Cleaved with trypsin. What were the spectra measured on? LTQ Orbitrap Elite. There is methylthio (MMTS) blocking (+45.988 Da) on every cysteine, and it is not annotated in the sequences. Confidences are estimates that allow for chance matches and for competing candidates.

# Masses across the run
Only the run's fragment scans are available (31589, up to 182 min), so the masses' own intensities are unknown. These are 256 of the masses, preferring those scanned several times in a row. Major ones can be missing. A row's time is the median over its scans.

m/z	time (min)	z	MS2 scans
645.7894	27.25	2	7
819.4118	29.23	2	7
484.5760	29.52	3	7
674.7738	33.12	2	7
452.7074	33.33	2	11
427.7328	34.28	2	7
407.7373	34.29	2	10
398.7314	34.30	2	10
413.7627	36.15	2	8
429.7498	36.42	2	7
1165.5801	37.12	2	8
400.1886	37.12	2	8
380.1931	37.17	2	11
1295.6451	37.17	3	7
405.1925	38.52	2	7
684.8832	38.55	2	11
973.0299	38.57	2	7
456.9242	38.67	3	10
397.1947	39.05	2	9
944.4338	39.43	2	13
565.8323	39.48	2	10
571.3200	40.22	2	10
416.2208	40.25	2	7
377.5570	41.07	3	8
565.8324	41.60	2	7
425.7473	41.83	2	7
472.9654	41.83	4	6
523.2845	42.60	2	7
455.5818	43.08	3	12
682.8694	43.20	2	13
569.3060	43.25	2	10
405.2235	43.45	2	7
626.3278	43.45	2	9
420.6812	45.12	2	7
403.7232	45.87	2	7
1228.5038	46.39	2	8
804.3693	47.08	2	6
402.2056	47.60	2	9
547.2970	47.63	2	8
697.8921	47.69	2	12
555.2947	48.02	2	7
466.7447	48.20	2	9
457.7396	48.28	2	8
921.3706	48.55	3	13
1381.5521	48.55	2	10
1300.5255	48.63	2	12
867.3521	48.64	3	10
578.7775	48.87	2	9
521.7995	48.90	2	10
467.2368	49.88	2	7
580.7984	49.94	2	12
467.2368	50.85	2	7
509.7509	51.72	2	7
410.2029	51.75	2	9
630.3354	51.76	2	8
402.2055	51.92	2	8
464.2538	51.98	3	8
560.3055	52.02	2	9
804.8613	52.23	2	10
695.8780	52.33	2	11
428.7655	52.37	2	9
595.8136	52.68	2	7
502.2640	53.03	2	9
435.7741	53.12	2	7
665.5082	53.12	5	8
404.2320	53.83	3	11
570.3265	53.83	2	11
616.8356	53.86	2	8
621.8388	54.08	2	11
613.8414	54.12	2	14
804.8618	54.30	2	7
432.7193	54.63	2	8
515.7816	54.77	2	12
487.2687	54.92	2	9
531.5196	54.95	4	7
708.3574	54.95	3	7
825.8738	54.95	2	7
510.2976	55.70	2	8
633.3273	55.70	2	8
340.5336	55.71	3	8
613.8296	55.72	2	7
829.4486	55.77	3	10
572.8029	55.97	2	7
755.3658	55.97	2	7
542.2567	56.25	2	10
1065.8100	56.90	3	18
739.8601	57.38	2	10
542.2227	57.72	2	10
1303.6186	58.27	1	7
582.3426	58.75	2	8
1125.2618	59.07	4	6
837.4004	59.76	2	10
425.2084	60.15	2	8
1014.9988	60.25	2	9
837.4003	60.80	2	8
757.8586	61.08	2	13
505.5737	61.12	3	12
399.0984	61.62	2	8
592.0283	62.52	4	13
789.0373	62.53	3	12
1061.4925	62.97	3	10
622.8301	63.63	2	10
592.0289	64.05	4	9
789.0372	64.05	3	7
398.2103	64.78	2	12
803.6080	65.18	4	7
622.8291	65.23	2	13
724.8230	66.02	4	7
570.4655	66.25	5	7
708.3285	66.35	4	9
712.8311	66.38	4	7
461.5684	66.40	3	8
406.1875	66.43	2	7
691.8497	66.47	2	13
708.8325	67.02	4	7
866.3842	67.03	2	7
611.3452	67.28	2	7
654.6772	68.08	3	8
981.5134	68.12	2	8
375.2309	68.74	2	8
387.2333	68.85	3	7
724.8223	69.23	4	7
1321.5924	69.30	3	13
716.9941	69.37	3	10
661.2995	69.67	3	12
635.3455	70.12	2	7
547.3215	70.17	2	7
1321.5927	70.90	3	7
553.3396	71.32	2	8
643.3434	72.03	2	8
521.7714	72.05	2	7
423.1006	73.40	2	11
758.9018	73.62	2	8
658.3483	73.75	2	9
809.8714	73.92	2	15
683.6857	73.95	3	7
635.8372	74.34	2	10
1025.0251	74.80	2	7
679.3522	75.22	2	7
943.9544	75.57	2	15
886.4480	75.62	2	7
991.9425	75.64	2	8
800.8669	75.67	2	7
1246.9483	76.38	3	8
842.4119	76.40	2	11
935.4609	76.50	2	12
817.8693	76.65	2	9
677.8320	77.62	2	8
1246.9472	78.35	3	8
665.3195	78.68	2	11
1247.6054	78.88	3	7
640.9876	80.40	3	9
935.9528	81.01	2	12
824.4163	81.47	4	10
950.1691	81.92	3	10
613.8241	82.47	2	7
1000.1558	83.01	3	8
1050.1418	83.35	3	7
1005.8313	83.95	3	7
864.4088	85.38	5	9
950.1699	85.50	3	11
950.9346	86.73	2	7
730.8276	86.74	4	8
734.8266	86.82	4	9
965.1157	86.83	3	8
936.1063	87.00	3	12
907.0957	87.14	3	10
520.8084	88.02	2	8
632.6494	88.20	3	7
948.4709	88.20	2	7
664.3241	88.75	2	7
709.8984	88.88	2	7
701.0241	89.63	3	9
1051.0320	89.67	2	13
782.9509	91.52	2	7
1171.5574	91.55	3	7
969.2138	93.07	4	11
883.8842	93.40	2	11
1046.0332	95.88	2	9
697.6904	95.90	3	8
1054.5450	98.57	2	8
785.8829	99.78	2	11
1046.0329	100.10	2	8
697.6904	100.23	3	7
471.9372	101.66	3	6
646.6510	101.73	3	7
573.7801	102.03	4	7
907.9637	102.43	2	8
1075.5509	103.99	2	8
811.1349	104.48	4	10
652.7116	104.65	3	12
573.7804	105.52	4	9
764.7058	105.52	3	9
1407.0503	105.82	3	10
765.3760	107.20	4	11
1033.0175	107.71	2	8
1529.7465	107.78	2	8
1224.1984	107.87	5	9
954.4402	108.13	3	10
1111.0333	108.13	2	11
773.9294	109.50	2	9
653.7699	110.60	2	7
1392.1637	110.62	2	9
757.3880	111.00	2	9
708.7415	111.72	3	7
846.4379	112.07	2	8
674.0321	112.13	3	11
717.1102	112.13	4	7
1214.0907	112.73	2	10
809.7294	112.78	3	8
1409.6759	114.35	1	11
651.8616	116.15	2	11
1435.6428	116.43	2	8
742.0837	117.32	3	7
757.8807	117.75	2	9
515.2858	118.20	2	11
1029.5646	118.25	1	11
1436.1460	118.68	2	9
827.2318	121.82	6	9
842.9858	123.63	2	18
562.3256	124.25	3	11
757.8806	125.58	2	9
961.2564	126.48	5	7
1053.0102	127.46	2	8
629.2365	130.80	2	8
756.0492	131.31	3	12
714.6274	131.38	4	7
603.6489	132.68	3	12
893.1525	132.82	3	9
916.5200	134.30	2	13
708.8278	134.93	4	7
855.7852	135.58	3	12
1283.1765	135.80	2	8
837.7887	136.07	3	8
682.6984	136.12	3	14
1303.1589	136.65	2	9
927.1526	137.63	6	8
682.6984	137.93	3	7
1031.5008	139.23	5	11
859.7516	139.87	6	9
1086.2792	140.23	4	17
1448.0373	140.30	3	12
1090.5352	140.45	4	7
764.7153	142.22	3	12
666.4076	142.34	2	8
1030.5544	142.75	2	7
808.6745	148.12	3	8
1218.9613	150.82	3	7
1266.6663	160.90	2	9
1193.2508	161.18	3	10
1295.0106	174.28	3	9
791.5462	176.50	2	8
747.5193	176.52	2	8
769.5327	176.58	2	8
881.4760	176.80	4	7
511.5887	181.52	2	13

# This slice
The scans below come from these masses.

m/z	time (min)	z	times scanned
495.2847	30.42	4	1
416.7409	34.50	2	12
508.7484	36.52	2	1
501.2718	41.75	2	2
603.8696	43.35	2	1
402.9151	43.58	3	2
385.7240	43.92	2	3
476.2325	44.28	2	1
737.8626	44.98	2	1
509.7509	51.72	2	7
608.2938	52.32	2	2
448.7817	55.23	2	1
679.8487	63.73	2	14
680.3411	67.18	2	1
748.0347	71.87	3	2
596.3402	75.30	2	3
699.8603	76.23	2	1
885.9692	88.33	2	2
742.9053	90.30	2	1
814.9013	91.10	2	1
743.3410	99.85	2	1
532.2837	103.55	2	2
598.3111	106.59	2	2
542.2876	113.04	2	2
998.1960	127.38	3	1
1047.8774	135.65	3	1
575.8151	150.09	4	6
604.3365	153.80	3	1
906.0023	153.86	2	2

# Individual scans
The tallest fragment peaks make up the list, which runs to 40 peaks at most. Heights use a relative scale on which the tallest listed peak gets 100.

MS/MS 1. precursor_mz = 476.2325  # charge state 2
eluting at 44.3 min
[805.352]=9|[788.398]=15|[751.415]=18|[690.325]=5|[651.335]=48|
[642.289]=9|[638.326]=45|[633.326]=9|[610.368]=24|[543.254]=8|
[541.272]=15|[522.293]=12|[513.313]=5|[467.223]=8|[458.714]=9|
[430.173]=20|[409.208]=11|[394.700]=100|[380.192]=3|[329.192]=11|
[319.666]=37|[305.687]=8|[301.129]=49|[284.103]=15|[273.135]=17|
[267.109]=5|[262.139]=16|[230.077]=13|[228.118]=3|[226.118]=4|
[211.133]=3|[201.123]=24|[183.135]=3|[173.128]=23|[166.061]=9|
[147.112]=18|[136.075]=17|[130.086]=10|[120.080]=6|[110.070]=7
Best candidate: YHELFDK
Probability: 0.99
Alternatives: none close
Fragment matches:
110.07 → Imm-H
120.08 → Imm-F
130.09 → y1-NH3
136.08 → Imm-Y
147.11 → y1
262.14 → y2
267.11 → internal HE
273.14 → a2
301.13 → b2
380.19 → internal HEL
394.70 → y6++
409.21 → y3
430.17 → b3
467.22 → parent-H2O++
522.29 → y4
543.25 → b4
633.33 → y5-H2O
651.34 → y5
690.33 → b5
788.40 → y6
805.35 → b6

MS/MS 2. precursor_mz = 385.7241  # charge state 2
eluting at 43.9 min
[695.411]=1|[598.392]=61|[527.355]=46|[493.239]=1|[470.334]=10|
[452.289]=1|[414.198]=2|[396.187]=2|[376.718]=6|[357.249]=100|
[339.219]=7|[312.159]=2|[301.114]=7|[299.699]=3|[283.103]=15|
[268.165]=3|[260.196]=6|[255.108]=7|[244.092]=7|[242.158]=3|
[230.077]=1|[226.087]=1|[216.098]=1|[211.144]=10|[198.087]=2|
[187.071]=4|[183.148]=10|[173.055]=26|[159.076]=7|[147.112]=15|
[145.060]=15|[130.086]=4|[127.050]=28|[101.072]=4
Best candidate: GDAGIPIK
Probability: 0.99
Alternatives: none close
Fragment matches:
130.09 → y1-NH3
145.06 → a2
147.11 → y1
159.08 → internal DA-CO
173.06 → b2
183.15 → internal IP-CO
187.07 → internal DA
211.14 → internal IP
216.10 → a3
244.09 → b3
260.20 → y2
268.17 → internal GIP
283.10 → b4-H2O
299.70 → y6++
301.11 → b4
357.25 → y3
376.72 → parent-H2O++
396.19 → b5-H2O
414.20 → b5
470.33 → y4
493.24 → b6-H2O
527.36 → y5
598.39 → y6
695.41 → y7-H2O

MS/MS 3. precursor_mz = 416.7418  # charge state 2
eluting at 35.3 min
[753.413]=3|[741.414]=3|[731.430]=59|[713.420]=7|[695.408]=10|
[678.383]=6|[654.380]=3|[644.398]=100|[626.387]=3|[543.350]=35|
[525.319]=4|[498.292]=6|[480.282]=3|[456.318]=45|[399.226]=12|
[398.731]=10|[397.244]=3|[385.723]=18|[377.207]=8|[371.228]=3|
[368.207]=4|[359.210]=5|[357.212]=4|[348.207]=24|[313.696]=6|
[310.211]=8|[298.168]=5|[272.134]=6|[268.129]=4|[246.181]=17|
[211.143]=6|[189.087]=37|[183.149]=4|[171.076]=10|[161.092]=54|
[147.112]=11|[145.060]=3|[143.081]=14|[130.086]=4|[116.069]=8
Best candidate: TSTSPIVK
Probability: 0.98
Alternatives: none close
Fragment matches:
130.09 → y1-NH3
147.11 → y1
161.09 → a2
171.08 → b2-H2O
183.15 → internal PI-CO
189.09 → b2
211.14 → internal PI
246.18 → y2
310.21 → internal PIV
313.70 → y6-H2O++
357.21 → y7-H2O++
397.24 → internal SPIV
399.23 → internal TSPI
456.32 → y4
543.35 → y5
626.39 → y6-H2O
644.40 → y6
713.42 → y7-H2O
731.43 → y7

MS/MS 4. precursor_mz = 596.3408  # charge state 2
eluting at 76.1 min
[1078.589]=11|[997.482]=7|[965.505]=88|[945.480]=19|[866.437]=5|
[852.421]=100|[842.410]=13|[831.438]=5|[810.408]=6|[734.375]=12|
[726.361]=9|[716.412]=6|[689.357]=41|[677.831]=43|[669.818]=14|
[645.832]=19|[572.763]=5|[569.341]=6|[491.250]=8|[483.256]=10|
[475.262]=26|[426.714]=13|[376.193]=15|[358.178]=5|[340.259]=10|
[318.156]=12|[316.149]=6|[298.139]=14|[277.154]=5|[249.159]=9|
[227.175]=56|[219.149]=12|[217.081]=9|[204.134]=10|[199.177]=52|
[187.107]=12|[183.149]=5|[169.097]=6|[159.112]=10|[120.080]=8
Best candidate: LLIYK(glut)ASNR
Probability: 0.85
Alternatives: none close
Fragment matches:
227.18 → b2
249.16 → internal IY-CO
277.15 → internal IY
340.26 → b3
376.19 → y3
426.71 → y6++
483.26 → y7++
689.36 → y5
852.42 → y6
965.51 → y7
1078.59 → y8

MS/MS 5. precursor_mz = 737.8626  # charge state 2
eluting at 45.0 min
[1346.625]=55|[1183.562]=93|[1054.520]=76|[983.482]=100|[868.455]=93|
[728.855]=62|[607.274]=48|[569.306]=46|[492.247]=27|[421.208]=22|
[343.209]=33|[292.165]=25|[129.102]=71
Best candidate: KYEAN(deam)GELPEPAR
Probability: 0.99
Alternatives: none close
Fragment matches:
292.17 → b2
343.21 → y3
421.21 → b3
492.25 → b4
569.31 → y5
607.27 → b5
728.86 → parent-H2O++
868.46 → y8
983.48 → y9
1054.52 → y10
1183.56 → y11
1346.63 → y12

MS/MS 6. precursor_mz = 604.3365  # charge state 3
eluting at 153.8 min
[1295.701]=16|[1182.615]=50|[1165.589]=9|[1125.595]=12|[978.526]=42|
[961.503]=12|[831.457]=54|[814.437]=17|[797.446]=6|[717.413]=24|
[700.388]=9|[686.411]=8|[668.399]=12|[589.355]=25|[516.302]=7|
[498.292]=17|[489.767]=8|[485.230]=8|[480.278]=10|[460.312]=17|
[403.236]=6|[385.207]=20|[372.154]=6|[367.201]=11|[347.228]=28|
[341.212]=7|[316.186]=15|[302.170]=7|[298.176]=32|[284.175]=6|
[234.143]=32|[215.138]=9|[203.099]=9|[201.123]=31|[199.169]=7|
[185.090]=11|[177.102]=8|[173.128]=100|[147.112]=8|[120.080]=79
Best candidate: SITTLLGFFNQEILSK
Probability: 0.99
Alternatives: none close
Fragment matches:
120.08 → Imm-F
147.11 → y1
173.13 → a2
201.12 → b2
215.14 → internal IT
234.14 → y2
298.18 → internal ITT-H2O
302.17 → b3
316.19 → internal ITT
347.23 → y3
372.15 → internal NQE
385.21 → b4-H2O
460.31 → y4
489.77 → y8++
498.29 → b5-H2O
516.30 → b5
589.36 → y5
668.40 → b7-H2O
686.41 → b7
700.39 → y6-NH3
717.41 → y6
814.44 → y7-NH3
831.46 → y7
961.50 → y8-NH3
978.53 → y8
1125.60 → y9
1165.59 → y10-NH3
1182.62 → y10
1295.70 → y11

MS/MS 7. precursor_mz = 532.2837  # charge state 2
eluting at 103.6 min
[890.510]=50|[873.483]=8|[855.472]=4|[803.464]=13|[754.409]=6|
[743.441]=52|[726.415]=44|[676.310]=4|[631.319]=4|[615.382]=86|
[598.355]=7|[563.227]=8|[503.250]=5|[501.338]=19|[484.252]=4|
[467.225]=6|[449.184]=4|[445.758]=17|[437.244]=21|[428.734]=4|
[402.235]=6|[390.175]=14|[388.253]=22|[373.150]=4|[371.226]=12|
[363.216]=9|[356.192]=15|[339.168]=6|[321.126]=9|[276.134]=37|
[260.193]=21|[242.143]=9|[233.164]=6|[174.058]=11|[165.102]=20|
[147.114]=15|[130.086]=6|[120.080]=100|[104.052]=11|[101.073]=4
Best candidate: (ac)-MFQNIQLK
Probability: 0.99
Alternatives: none close
Fragment matches:
104.05 → Imm-M
120.08 → Imm-F
130.09 → y1-NH3
147.11 → y1
174.06 → b1
260.19 → y2
276.13 → internal FQ
321.13 → b2
356.19 → internal QNI
371.23 → y3-NH3
388.25 → y3
390.18 → internal FQN
437.24 → y7-NH3++
445.76 → y7++
449.18 → b3
484.25 → internal QNIQ
501.34 → y4
563.23 → b4
598.36 → y5-NH3
615.38 → y5
676.31 → b5
726.42 → y6-NH3
743.44 → y6
873.48 → y7-NH3
890.51 → y7

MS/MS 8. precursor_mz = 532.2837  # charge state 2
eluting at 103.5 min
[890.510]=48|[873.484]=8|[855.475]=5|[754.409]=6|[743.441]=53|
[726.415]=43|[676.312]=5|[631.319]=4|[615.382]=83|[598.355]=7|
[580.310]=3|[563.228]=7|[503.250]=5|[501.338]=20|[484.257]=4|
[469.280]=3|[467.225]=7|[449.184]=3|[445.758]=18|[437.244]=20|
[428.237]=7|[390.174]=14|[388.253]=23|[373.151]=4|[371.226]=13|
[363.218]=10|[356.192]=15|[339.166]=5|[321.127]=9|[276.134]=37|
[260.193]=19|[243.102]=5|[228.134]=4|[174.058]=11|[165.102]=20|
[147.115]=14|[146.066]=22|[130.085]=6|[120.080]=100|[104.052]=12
The same precursor as scan 7 and at about the same time. Shared peaks include scan 7's b5, y1, y3, y4, y5, y6, y7 and y7++.
Best candidate: (ac)-MFQNIQLK
Probability: 0.99
Alternatives: none close
Fragment matches:
104.05 → Imm-M
120.08 → Imm-F
130.09 → y1-NH3
146.07 → a1
147.12 → y1
174.06 → b1
228.13 → internal NI
276.13 → internal FQ
321.13 → b2
356.19 → internal QNI
371.23 → y3-NH3
388.25 → y3
390.17 → internal FQN
437.24 → y7-NH3++
445.76 → y7++
449.18 → b3
469.28 → internal NIQL
501.34 → y4
563.23 → b4
598.36 → y5-NH3
615.38 → y5
676.31 → b5
726.42 → y6-NH3
743.44 → y6
873.48 → y7-NH3
890.51 → y7

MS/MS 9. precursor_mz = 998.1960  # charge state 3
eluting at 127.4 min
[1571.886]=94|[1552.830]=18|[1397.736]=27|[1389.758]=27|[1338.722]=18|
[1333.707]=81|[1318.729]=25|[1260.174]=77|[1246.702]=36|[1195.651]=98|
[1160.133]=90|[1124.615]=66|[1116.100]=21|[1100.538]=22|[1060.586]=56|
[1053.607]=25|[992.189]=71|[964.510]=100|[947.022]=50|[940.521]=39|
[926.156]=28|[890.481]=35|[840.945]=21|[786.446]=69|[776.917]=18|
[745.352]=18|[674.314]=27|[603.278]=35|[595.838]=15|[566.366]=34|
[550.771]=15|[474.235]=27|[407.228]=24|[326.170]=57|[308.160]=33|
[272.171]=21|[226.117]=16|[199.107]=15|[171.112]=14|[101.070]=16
Best candidate: TPQFEAAQQVIVQYAAGHILEAQAGVPR
Probability: 0.99
Alternatives: none close
Fragment matches:
101.07 → Imm-Q
171.11 → a2
199.11 → b2
226.12 → internal PQ
272.17 → y2
474.24 → b4
595.84 → y11++
603.28 → b5
674.31 → b6
745.35 → b7
776.92 → y15++
840.95 → y16++
890.48 → y17++
940.52 → y9
947.02 → y18++
964.51 → y27+++
992.19 → parent-H2O+++
1053.61 → y10
1060.59 → y20++
1100.54 → b10
1116.10 → y21-NH3++
1124.62 → y21++
1160.13 → y22++
1195.65 → y23++
1260.17 → y24++
1318.73 → y13
1333.71 → y25++
1389.76 → y14
1397.74 → y26++
1552.83 → y15

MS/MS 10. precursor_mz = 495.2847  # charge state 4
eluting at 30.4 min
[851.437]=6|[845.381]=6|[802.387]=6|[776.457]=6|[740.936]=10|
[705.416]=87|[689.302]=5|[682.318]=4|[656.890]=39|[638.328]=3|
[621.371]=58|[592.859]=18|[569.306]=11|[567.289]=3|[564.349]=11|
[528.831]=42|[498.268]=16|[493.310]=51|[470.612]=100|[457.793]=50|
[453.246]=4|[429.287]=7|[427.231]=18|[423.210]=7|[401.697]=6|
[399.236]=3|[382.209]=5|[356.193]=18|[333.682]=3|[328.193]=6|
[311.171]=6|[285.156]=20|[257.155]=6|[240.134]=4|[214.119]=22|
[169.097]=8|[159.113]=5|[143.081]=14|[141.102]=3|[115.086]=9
Best candidate: AAAAAAAADKPQAQKKAPAPK isolated at M+3
Probability: 0.80
Alternatives: none close
Fragment matches:
115.09 → a2
143.08 → b2
214.12 → b3
285.16 → b4
356.19 → b5
399.24 → a6
427.23 → b6
498.27 → b7
569.31 → b8

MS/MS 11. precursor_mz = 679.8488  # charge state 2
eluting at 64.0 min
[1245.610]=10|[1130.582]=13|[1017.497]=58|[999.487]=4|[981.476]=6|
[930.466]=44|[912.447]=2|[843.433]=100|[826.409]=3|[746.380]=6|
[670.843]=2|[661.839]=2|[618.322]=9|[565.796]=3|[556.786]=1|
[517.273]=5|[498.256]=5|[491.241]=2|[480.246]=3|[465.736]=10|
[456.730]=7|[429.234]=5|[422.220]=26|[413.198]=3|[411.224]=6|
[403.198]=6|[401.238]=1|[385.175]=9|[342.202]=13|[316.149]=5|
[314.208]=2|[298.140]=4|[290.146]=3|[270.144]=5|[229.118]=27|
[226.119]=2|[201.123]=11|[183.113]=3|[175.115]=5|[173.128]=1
Best candidate: LDLSSPQTNLDR
Probability: 0.99
Alternatives: none close
Fragment matches:
201.12 → a2
226.12 → internal PQ
229.12 → b2
290.15 → y2
298.14 → internal DLS-H2O
314.21 → a3
316.15 → internal DLS
342.20 → b3
401.24 → a4
411.22 → b4-H2O
422.22 → y7++
429.23 → b4
456.73 → y8-H2O++
465.74 → y8++
498.26 → b5-H2O
517.27 → y4
556.79 → y10-H2O++
565.80 → y10++
618.32 → y5
670.84 → parent-H2O++
746.38 → y6
826.41 → y7-NH3
843.43 → y7
912.45 → y8-H2O
930.47 → y8
999.49 → y9-H2O
1017.50 → y9
1130.58 → y10
1245.61 → y11

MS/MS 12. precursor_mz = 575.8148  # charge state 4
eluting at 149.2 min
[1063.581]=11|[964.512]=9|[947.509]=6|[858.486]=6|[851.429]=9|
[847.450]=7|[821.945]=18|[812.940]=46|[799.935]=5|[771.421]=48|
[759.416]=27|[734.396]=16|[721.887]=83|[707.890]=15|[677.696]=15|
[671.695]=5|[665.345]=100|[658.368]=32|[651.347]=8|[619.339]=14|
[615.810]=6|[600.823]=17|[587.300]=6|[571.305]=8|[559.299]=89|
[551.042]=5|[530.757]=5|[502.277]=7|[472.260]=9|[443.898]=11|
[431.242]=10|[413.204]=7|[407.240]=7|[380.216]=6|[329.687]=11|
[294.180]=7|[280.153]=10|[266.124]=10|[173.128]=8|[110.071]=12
Best candidate: VGIHSIEDLVHEIVTVGAHFK
Probability: 0.99
Alternatives: none close
Fragment matches:
110.07 → Imm-H
266.12 → internal GAH
280.15 → y5++
294.18 → y2
329.69 → y6++
407.24 → b4
431.24 → y3
443.90 → b12+++
502.28 → y4
559.30 → y5
600.82 → b11++
619.34 → y11++
658.37 → y6
665.35 → b12++
677.70 → y18+++
721.89 → b13++
734.40 → y20+++
759.42 → y7
771.42 → b14++
812.94 → b15-H2O++
821.95 → b15++
847.45 → y15++
851.43 → b8
858.49 → y8
947.51 → y17++
964.51 → b9
1063.58 → b10

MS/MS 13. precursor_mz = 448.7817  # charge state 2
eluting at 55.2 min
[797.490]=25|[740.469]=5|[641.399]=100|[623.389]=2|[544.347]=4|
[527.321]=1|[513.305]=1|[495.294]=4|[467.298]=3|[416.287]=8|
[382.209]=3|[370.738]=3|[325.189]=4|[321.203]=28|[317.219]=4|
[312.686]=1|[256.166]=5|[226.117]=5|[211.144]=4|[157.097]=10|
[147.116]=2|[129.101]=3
Best candidate: VGVPQVGLK
Probability: 0.99
Alternatives: none close
Fragment matches:
129.10 → a2
157.10 → b2
226.12 → internal PQ
256.17 → b3
312.69 → y6-NH3++
317.22 → y3
321.20 → y6++
325.19 → internal VPQ
370.74 → y7++
382.21 → internal GVPQ
416.29 → y4
495.29 → internal PQVGL
527.32 → y5-NH3
544.35 → y5
641.40 → y6
740.47 → y7
797.49 → y8

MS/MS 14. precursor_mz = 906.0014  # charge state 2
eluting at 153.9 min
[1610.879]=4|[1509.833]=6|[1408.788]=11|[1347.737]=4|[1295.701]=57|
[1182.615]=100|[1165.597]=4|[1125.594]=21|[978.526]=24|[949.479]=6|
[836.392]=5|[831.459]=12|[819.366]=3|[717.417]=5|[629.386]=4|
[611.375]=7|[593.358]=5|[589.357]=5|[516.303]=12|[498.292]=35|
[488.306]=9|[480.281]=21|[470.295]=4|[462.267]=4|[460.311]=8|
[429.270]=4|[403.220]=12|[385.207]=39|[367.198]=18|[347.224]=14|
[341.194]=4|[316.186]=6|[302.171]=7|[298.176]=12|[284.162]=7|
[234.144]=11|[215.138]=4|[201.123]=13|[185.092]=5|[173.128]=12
The same neutral mass as scan 6, at another charge and at about the same time. The peaks in common include scan 6's y4, y5, y6, y7, y8, y9, y10 and y11.
Best candidate: SITTLLGFFNQEILSK
Probability: 0.99
Alternatives: none close
Fragment matches:
173.13 → a2
201.12 → b2
215.14 → internal IT
234.14 → y2
284.16 → b3-H2O
298.18 → internal ITT-H2O
302.17 → b3
316.19 → internal ITT
347.22 → y3
385.21 → b4-H2O
403.22 → b4
429.27 → internal ITTL
460.31 → y4
488.31 → a5
498.29 → b5-H2O
516.30 → b5
589.36 → y5
611.38 → b6-H2O
629.39 → b6
717.42 → y6
831.46 → y7
978.53 → y8
1125.59 → y9
1165.60 → y10-NH3
1182.62 → y10
1295.70 → y11
1408.79 → y12
1509.83 → y13
1610.88 → y14

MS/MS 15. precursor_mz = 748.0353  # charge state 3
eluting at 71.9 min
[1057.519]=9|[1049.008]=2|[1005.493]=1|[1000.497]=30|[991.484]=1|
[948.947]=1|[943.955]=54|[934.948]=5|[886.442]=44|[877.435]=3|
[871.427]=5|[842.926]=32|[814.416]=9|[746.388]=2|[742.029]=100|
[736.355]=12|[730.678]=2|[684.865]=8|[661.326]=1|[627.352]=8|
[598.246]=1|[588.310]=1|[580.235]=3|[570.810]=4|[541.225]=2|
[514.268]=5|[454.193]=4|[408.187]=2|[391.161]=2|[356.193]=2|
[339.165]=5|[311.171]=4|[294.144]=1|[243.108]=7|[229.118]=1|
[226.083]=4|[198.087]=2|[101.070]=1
Best candidate: QNLDSGMQDILRPGETQPSR
Probability: 0.99
Alternatives: none close
Fragment matches:
101.07 → a1
226.08 → b2-NH3
229.12 → internal LD
243.11 → b2
339.17 → b3-NH3
356.19 → b3
454.19 → b4-NH3
514.27 → y9++
541.23 → b5-NH3
570.81 → y10++
588.31 → y5
598.25 → b6-NH3
627.35 → y11++
684.87 → y12++
742.03 → parent-H2O+++
814.42 → y14++
842.93 → y15++
871.43 → y8
877.44 → y16-H2O++
886.44 → y16++
934.95 → y17-H2O++
943.96 → y17++
991.48 → y18-H2O++
1000.50 → y18++
1049.01 → y19-NH3++
1057.52 → y19++

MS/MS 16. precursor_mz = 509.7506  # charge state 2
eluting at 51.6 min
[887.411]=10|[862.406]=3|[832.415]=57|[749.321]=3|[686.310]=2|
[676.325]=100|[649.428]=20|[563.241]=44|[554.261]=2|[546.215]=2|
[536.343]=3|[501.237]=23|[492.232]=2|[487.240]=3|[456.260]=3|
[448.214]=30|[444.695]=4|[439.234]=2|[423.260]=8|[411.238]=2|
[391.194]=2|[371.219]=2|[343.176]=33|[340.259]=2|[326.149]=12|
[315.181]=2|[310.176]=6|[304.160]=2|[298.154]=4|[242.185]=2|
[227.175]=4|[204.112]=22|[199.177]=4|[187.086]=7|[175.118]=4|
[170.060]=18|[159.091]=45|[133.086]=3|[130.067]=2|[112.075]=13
Best candidate: WK(fo)IDGSER
Probability: 0.90
Alternatives: none close
Fragment matches:
159.09 → Imm-W
175.12 → y1
304.16 → y2
315.18 → a2
326.15 → b2-NH3
343.18 → b2
391.19 → y3
439.23 → b3-NH3
448.21 → y4
456.26 → b3
501.24 → parent-NH3++
546.22 → y5-NH3
554.26 → b4-NH3
563.24 → y5
676.33 → y6
832.42 → y7

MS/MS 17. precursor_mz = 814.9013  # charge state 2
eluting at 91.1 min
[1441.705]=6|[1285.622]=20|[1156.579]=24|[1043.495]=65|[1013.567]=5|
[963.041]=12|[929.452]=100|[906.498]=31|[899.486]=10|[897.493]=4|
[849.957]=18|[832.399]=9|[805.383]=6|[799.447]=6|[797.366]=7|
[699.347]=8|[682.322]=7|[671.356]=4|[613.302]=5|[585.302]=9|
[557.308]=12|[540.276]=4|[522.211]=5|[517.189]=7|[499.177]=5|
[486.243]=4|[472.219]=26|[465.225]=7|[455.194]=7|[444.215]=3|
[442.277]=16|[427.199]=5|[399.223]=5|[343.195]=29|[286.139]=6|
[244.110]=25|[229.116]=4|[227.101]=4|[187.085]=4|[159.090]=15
Best candidate: DGIWIELSEQYFK isolated at M+1
Probability: 0.50
Alternatives: none close
Fragment matches:
159.09 → Imm-W
286.14 → b3
472.22 → b4
557.31 → a5
585.30 → b5
1043.50 → b9
1156.58 → y9

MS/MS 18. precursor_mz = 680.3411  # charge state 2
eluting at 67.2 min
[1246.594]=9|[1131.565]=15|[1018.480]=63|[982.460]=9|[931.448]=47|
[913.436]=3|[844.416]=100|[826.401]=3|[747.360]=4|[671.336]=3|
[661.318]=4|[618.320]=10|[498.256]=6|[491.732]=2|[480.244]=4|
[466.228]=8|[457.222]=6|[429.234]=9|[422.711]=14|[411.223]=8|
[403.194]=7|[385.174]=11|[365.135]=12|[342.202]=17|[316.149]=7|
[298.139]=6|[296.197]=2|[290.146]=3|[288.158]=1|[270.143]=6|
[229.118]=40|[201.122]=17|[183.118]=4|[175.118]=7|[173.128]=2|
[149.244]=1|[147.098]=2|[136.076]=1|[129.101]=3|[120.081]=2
Compared with scan 11, this peptide measures about 0.98 Da heavier. The peaks in common include scan 11's b2, b3, b4, y2 and y5. Moved by the same mass, divided by the ion's charge: that scan's y6 to 747.36, y7 to 844.42, y7++ to 422.71, y8 to 931.45, y8++ to 466.23.
Best candidate: LDLSSPQ(deam)TNLDR
Probability: 0.95
Alternatives: none close
Fragment matches:
175.12 → y1
201.12 → a2
229.12 → b2
290.15 → y2
298.14 → internal DLS-H2O
316.15 → internal DLS
342.20 → b3
411.22 → b4-H2O
422.71 → y7++
429.23 → b4
457.22 → y8-H2O++
466.23 → y8++
498.26 → b5-H2O
618.32 → y5
671.34 → parent-H2O++
747.36 → y6
826.40 → y7-H2O
844.42 → y7
913.44 → y8-H2O
931.45 → y8
1018.48 → y9
1131.57 → y10
1246.59 → y11

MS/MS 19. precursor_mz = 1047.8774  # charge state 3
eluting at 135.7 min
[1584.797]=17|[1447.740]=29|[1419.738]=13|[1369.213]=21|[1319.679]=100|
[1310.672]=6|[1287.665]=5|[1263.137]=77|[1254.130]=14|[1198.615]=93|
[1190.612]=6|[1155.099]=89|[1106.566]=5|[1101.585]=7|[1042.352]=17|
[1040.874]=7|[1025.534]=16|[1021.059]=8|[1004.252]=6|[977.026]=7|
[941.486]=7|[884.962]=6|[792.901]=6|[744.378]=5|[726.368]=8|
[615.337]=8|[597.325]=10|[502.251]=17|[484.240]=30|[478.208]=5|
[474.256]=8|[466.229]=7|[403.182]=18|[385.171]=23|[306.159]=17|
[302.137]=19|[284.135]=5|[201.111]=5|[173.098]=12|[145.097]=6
Best candidate: TAETVLESPM(ox)LALAIHPLNSQVFAIGDMR isolated at M+1
Probability: 0.80
Alternatives: TAETVLESP(ox)MLALAIHPLNSQVFAIGDMR isolated at M+1 - 0.05
Fragment matches (top candidate):
145.10 → a2
302.14 → b3
306.16 → y2
385.17 → b4-H2O
403.18 → b4
474.26 → a5
478.21 → y4
484.24 → b5-H2O
502.25 → b5
597.33 → b6-H2O
615.34 → b6
726.37 → b7-H2O
744.38 → b7
792.90 → y14++
884.96 → y16++
977.03 → y18++
1190.61 → y22-NH3++
1447.74 → y13
1584.80 → y14

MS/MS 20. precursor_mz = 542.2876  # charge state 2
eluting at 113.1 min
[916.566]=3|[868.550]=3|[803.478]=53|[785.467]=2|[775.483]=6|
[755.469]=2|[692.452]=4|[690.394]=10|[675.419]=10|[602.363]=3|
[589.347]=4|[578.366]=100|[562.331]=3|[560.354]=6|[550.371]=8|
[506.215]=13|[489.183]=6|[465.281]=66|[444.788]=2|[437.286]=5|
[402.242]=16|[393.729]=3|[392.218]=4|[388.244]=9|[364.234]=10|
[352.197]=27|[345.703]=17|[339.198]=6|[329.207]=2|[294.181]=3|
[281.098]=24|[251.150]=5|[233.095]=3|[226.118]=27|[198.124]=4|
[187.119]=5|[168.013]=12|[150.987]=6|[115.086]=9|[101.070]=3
Best candidate: TIHLIPQLC
Probability: 0.99
Alternatives: none close
Fragment matches:
101.07 → Imm-Q
168.01 → y1
198.12 → internal PQ-CO
226.12 → internal PQ
251.15 → internal IH
281.10 → y2
329.21 → b6-H2O++
352.20 → b3
364.23 → internal IHL
393.73 → b7-NH3++
402.24 → b7++
437.29 → a4
465.28 → b4
489.18 → y4-NH3
506.22 → y4
550.37 → a5
560.35 → b5-H2O
578.37 → b5
675.42 → b6
775.48 → a7
785.47 → b7-H2O
803.48 → b7
916.57 → b8

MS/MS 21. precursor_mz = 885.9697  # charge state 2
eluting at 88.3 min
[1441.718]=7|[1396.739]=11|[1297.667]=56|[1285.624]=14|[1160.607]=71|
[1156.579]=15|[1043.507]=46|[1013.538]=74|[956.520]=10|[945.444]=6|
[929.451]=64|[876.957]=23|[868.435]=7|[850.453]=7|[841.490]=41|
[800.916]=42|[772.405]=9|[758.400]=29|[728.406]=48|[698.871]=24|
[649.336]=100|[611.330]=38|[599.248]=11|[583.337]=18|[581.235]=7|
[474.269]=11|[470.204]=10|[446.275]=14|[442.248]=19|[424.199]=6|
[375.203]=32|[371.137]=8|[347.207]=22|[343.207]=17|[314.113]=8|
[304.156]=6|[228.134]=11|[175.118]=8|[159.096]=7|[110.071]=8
Best candidate: AVGFVHFGDLPGQTVAR
Probability: 0.99
Alternatives: none close
Fragment matches:
110.07 → Imm-H
175.12 → y1
228.13 → b3
347.21 → a4
375.20 → b4
446.28 → y4
474.27 → b5
583.34 → a6
611.33 → b6
649.34 → y12++
698.87 → y13++
728.41 → y7
758.40 → b7
772.41 → y14++
800.92 → y15++
841.49 → y8
850.45 → y16++
876.96 → parent-H2O++
956.52 → y9
1013.54 → y10
1160.61 → y11
1297.67 → y12
1396.74 → y13

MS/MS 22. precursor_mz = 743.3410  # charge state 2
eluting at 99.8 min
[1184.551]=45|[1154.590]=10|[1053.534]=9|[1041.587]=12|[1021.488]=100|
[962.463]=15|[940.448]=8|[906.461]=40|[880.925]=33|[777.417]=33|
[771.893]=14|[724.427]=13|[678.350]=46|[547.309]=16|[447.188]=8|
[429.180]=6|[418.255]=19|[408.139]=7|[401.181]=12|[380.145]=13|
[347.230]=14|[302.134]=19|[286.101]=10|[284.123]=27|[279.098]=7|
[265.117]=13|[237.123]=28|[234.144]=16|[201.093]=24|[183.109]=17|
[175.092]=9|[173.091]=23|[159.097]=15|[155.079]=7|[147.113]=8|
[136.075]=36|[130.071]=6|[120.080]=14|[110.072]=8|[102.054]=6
Best candidate: EATYDEVMEALSK
Probability: 0.99
Alternatives: none close
Fragment matches:
102.05 → a1
136.08 → Imm-Y
147.11 → y1
173.09 → a2
234.14 → y2
237.12 → internal TY-CO
265.12 → internal TY
279.10 → internal YD
284.12 → b3-H2O
302.13 → b3
347.23 → y3
380.15 → internal TYD
408.14 → internal YDE
447.19 → b4-H2O
547.31 → y5
678.35 → y6
777.42 → y7
906.46 → y8
1021.49 → y9
1184.55 → y10

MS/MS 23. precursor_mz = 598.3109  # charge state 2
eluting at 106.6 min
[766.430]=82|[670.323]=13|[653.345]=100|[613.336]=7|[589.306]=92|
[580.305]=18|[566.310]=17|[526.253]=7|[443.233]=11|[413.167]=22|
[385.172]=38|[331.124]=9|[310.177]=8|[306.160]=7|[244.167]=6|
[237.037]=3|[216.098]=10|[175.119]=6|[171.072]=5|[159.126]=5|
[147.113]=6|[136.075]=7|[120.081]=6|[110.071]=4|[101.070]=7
Best candidate: QSDVLSFIMR
Probability: 0.99
Alternatives: none close
Fragment matches:
101.07 → a1
120.08 → Imm-F
175.12 → y1
216.10 → b2
306.16 → y2
331.12 → b3
413.17 → b4-NH3
526.25 → b5-NH3
566.31 → y4
589.31 → parent-H2O++
653.35 → y5
766.43 → y6

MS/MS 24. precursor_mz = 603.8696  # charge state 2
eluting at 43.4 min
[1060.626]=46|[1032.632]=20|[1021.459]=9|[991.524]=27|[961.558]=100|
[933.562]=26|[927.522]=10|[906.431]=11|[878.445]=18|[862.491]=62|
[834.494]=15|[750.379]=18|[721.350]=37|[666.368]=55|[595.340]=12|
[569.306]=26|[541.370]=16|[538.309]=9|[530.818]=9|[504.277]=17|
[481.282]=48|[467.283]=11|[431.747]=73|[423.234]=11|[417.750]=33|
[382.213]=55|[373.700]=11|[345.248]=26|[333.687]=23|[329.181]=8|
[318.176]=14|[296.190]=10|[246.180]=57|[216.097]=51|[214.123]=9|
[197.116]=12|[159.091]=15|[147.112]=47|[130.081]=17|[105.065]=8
Best candidate: GRLPNQPVVVK
Probability: 0.99
Alternatives: none close
Fragment matches:
147.11 → y1
246.18 → y2
333.69 → b6++
345.25 → y3
373.70 → b7-NH3++
382.21 → b7++
423.23 → b8-NH3++
431.75 → b8++
481.28 → b9++
530.82 → b10++
538.31 → b5
541.37 → y5
666.37 → b6
834.49 → a8
862.49 → b8
933.56 → a9
961.56 → b9
1032.63 → a10
1060.63 → b10

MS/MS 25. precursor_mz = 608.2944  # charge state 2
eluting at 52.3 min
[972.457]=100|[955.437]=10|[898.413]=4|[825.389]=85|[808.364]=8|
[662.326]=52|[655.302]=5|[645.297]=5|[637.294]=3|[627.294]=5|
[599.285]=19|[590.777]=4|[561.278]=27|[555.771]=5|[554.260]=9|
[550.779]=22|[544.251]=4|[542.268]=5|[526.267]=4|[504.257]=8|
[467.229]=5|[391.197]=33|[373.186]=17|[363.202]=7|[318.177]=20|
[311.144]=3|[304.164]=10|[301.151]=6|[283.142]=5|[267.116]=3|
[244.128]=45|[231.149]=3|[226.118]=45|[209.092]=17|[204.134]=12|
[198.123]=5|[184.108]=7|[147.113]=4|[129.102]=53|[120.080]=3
Best candidate: unknown

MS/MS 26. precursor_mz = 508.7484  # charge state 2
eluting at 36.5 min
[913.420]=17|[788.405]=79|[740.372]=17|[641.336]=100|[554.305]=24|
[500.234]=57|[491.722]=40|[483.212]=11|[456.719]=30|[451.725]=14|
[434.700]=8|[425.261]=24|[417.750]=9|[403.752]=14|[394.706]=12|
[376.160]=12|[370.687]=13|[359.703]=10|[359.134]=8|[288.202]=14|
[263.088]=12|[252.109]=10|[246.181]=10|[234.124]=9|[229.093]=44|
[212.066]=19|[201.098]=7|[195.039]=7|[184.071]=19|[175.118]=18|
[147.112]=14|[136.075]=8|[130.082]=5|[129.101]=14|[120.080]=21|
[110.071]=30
Best candidate: NNFSEHLR
Probability: 0.99
Alternatives: none close
Fragment matches:
110.07 → Imm-H
120.08 → Imm-F
175.12 → y1
201.10 → a2
212.07 → b2-NH3
229.09 → b2
288.20 → y2
359.13 → b3-NH3
376.16 → b3
394.71 → y6++
425.26 → y3
451.73 → y7++
500.23 → parent-NH3++
554.31 → y4
641.34 → y5
788.41 → y6

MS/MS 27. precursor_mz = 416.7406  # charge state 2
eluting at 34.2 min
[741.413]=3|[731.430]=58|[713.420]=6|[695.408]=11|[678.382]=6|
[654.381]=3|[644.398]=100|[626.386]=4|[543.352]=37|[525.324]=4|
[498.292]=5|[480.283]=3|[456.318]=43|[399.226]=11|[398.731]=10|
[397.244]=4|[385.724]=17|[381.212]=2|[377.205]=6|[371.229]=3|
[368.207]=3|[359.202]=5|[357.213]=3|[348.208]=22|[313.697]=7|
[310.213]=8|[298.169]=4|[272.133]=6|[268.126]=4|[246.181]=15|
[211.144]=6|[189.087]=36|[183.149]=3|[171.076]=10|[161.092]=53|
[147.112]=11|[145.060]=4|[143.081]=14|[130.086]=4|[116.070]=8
Same precursor as scan 3. The peaks in common include that scan's b2, y1, y2, y4, y5, y6 and y7.
Best candidate: TSTSPIVK
Probability: 0.95
Alternatives: none close
Fragment matches:
130.09 → y1-NH3
147.11 → y1
161.09 → a2
171.08 → b2-H2O
183.15 → internal PI-CO
189.09 → b2
211.14 → internal PI
246.18 → y2
310.21 → internal PIV
313.70 → y6-H2O++
357.21 → y7-H2O++
397.24 → internal SPIV
399.23 → internal TSPI
456.32 → y4
543.35 → y5
626.39 → y6-H2O
644.40 → y6
713.42 → y7-H2O
731.43 → y7

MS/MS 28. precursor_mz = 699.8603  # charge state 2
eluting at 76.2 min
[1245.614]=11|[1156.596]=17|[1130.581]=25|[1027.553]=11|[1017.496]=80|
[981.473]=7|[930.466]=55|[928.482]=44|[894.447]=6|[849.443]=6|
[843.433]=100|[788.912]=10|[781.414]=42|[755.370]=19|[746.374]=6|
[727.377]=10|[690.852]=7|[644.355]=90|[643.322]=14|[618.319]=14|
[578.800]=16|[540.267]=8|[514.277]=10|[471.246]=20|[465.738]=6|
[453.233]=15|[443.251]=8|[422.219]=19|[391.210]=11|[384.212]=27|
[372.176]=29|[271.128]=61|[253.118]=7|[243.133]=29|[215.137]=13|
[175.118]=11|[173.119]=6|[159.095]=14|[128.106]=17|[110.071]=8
Best candidate: LEEVFHPIMQR
Probability: 0.99
Alternatives: none close
Fragment matches:
110.07 → Imm-H
175.12 → y1
215.14 → a2
243.13 → b2
372.18 → b3
391.21 → y6++
443.25 → a4
453.23 → b4-H2O
471.25 → b4
514.28 → y8++
578.80 → y9++
618.32 → b5
643.32 → y10++
644.36 → y5
690.85 → parent-H2O++
727.38 → a6
755.37 → b6
781.41 → y6
928.48 → y7
1027.55 → y8
1156.60 → y9

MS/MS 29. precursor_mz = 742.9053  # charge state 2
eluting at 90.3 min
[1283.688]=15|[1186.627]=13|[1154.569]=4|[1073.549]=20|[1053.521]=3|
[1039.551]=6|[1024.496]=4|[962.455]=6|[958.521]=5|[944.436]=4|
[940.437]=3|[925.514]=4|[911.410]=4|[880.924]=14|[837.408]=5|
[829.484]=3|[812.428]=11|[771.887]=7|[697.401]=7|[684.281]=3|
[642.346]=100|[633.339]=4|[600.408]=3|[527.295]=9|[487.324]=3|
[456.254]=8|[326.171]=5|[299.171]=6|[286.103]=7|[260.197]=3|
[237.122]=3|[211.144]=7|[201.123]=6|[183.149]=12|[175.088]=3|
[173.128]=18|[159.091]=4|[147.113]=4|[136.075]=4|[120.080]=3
Best candidate: TVPLDENDINLLK isolated at M+1
Probability: 0.99
Alternatives: none close
Fragment matches:
147.11 → y1
173.13 → a2
183.15 → internal PL-CO
201.12 → b2
211.14 → internal PL
260.20 → y2
326.17 → internal PLD
487.32 → y4
600.41 → y5
633.34 → y11-H2O++
642.35 → y11++
684.28 → internal PLDEND
829.48 → y7
958.52 → y8
1073.55 → y9
1186.63 → y10
1283.69 → y11

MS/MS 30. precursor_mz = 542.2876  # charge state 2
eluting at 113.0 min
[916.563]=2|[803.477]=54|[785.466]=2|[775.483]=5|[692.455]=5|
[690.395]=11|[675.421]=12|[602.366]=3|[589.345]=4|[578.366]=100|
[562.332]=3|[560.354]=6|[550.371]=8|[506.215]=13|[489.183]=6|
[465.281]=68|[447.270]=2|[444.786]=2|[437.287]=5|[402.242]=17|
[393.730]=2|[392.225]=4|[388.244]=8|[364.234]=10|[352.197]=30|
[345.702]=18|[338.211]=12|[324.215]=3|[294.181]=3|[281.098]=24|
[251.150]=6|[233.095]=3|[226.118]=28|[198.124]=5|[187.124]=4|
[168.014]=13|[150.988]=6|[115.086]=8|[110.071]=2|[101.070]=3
The same precursor as scan 20 and at about the same time. Shared peaks include that scan's b5, b6, b7, b7++, b8, y1, y2 and y4.
Best candidate: TIHLIPQLC
Probability: 0.99
Alternatives: none close
Fragment matches:
101.07 → Imm-Q
110.07 → Imm-H
168.01 → y1
198.12 → internal PQ-CO
226.12 → internal PQ
251.15 → internal IH
281.10 → y2
338.21 → b6++
352.20 → b3
364.23 → internal IHL
393.73 → b7-NH3++
402.24 → b7++
437.29 → a4
447.27 → b4-H2O
465.28 → b4
489.18 → y4-NH3
506.22 → y4
550.37 → a5
560.35 → b5-H2O
578.37 → b5
675.42 → b6
775.48 → a7
785.47 → b7-H2O
803.48 → b7
916.56 → b8

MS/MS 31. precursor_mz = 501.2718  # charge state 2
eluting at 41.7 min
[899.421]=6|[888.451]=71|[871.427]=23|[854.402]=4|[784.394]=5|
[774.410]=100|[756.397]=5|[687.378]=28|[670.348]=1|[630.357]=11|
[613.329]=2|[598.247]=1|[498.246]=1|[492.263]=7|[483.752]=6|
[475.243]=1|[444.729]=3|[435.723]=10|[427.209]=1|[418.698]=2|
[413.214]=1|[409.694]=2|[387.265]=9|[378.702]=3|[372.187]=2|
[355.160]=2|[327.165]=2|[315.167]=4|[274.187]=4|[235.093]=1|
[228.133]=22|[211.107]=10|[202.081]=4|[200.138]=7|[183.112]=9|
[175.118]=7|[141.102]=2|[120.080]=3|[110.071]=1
Best candidate: INSGQDLVR
Probability: 0.35
Alternatives: INSGQDIVR - 0.30; LNSGQDLVR - 0.30
Fragment matches (top candidate):
175.12 → y1
200.14 → a2
202.08 → internal NS
211.11 → b2-NH3
228.13 → b2
274.19 → y2
315.17 → b3
355.16 → b4-NH3
372.19 → b4
378.70 → y7-H2O++
435.72 → y8-H2O++
444.73 → y8++
492.26 → parent-H2O++
598.25 → b6-NH3
613.33 → y5-NH3
630.36 → y5
670.35 → y6-NH3
687.38 → y6
756.40 → y7-H2O
774.41 → y7
871.43 → y8-NH3
888.45 → y8

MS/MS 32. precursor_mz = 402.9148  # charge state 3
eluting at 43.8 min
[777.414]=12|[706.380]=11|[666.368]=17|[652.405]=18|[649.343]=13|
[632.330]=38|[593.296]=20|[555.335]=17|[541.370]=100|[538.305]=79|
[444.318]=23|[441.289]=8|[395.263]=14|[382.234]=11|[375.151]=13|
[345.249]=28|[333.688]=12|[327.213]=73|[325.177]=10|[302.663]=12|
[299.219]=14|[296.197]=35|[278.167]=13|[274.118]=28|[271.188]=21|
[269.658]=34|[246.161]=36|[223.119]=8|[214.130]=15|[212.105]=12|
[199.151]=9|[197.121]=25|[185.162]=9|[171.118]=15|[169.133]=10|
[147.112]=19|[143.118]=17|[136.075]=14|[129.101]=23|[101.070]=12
The same neutral mass as scan 24, in a different charge state and at about the same time. The peaks in common include that scan's b5, b6, b6++, y1, y3 and y5.
Best candidate: GRLPNQPVVVK
Probability: 0.99
Alternatives: none close
Fragment matches:
101.07 → Imm-Q
129.10 → y1-H2O
147.11 → y1
214.13 → b2
269.66 → b5++
271.19 → y5++
296.20 → internal PVV
299.22 → a3
325.18 → b6-NH3++
327.21 → b3
333.69 → b6++
345.25 → y3
395.26 → internal PVVV
444.32 → y4
538.31 → b5
541.37 → y5
649.34 → b6-NH3
652.41 → y6-NH3
666.37 → b6

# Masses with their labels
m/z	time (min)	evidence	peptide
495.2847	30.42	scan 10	AAAAAAAADKPQAQKKAPAPK isolated at M+3 (uncertain)
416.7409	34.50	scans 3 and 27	TSTSPIVK
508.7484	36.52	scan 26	NNFSEHLR
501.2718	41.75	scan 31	INSGQDLVR (I or L uncertain)
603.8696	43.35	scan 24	GRLPNQPVVVK
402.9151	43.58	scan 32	GRLPNQPVVVK
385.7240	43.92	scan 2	GDAGIPIK
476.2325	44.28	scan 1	YHELFDK
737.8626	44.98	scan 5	KYEAN(deam)GELPEPAR
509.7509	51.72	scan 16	WK(fo)IDGSER
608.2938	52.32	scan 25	unknown
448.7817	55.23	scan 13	VGVPQVGLK
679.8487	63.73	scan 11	LDLSSPQTNLDR
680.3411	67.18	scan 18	LDLSSPQ(deam)TNLDR
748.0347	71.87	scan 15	QNLDSGMQDILRPGETQPSR
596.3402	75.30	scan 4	LLIYK(glut)ASNR
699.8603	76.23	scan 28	LEEVFHPIMQR
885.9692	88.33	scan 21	AVGFVHFGDLPGQTVAR
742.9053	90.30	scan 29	TVPLDENDINLLK isolated at M+1
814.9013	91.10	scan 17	DGIWIELSEQYFK isolated at M+1 (only a guess)
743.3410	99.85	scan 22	EATYDEVMEALSK
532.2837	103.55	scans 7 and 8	(ac)-MFQNIQLK
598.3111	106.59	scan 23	QSDVLSFIMR
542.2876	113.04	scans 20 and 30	TIHLIPQLC
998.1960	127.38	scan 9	TPQFEAAQQVIVQYAAGHILEAQAGVPR
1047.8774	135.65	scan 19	TAETVLESPM(ox)LALAIHPLNSQVFAIGDMR isolated at M+1 (site uncertain)
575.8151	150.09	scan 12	VGIHSIEDLVHEIVTVGAHFK
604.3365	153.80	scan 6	SITTLLGFFNQEILSK
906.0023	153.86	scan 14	SITTLLGFFNQEILSK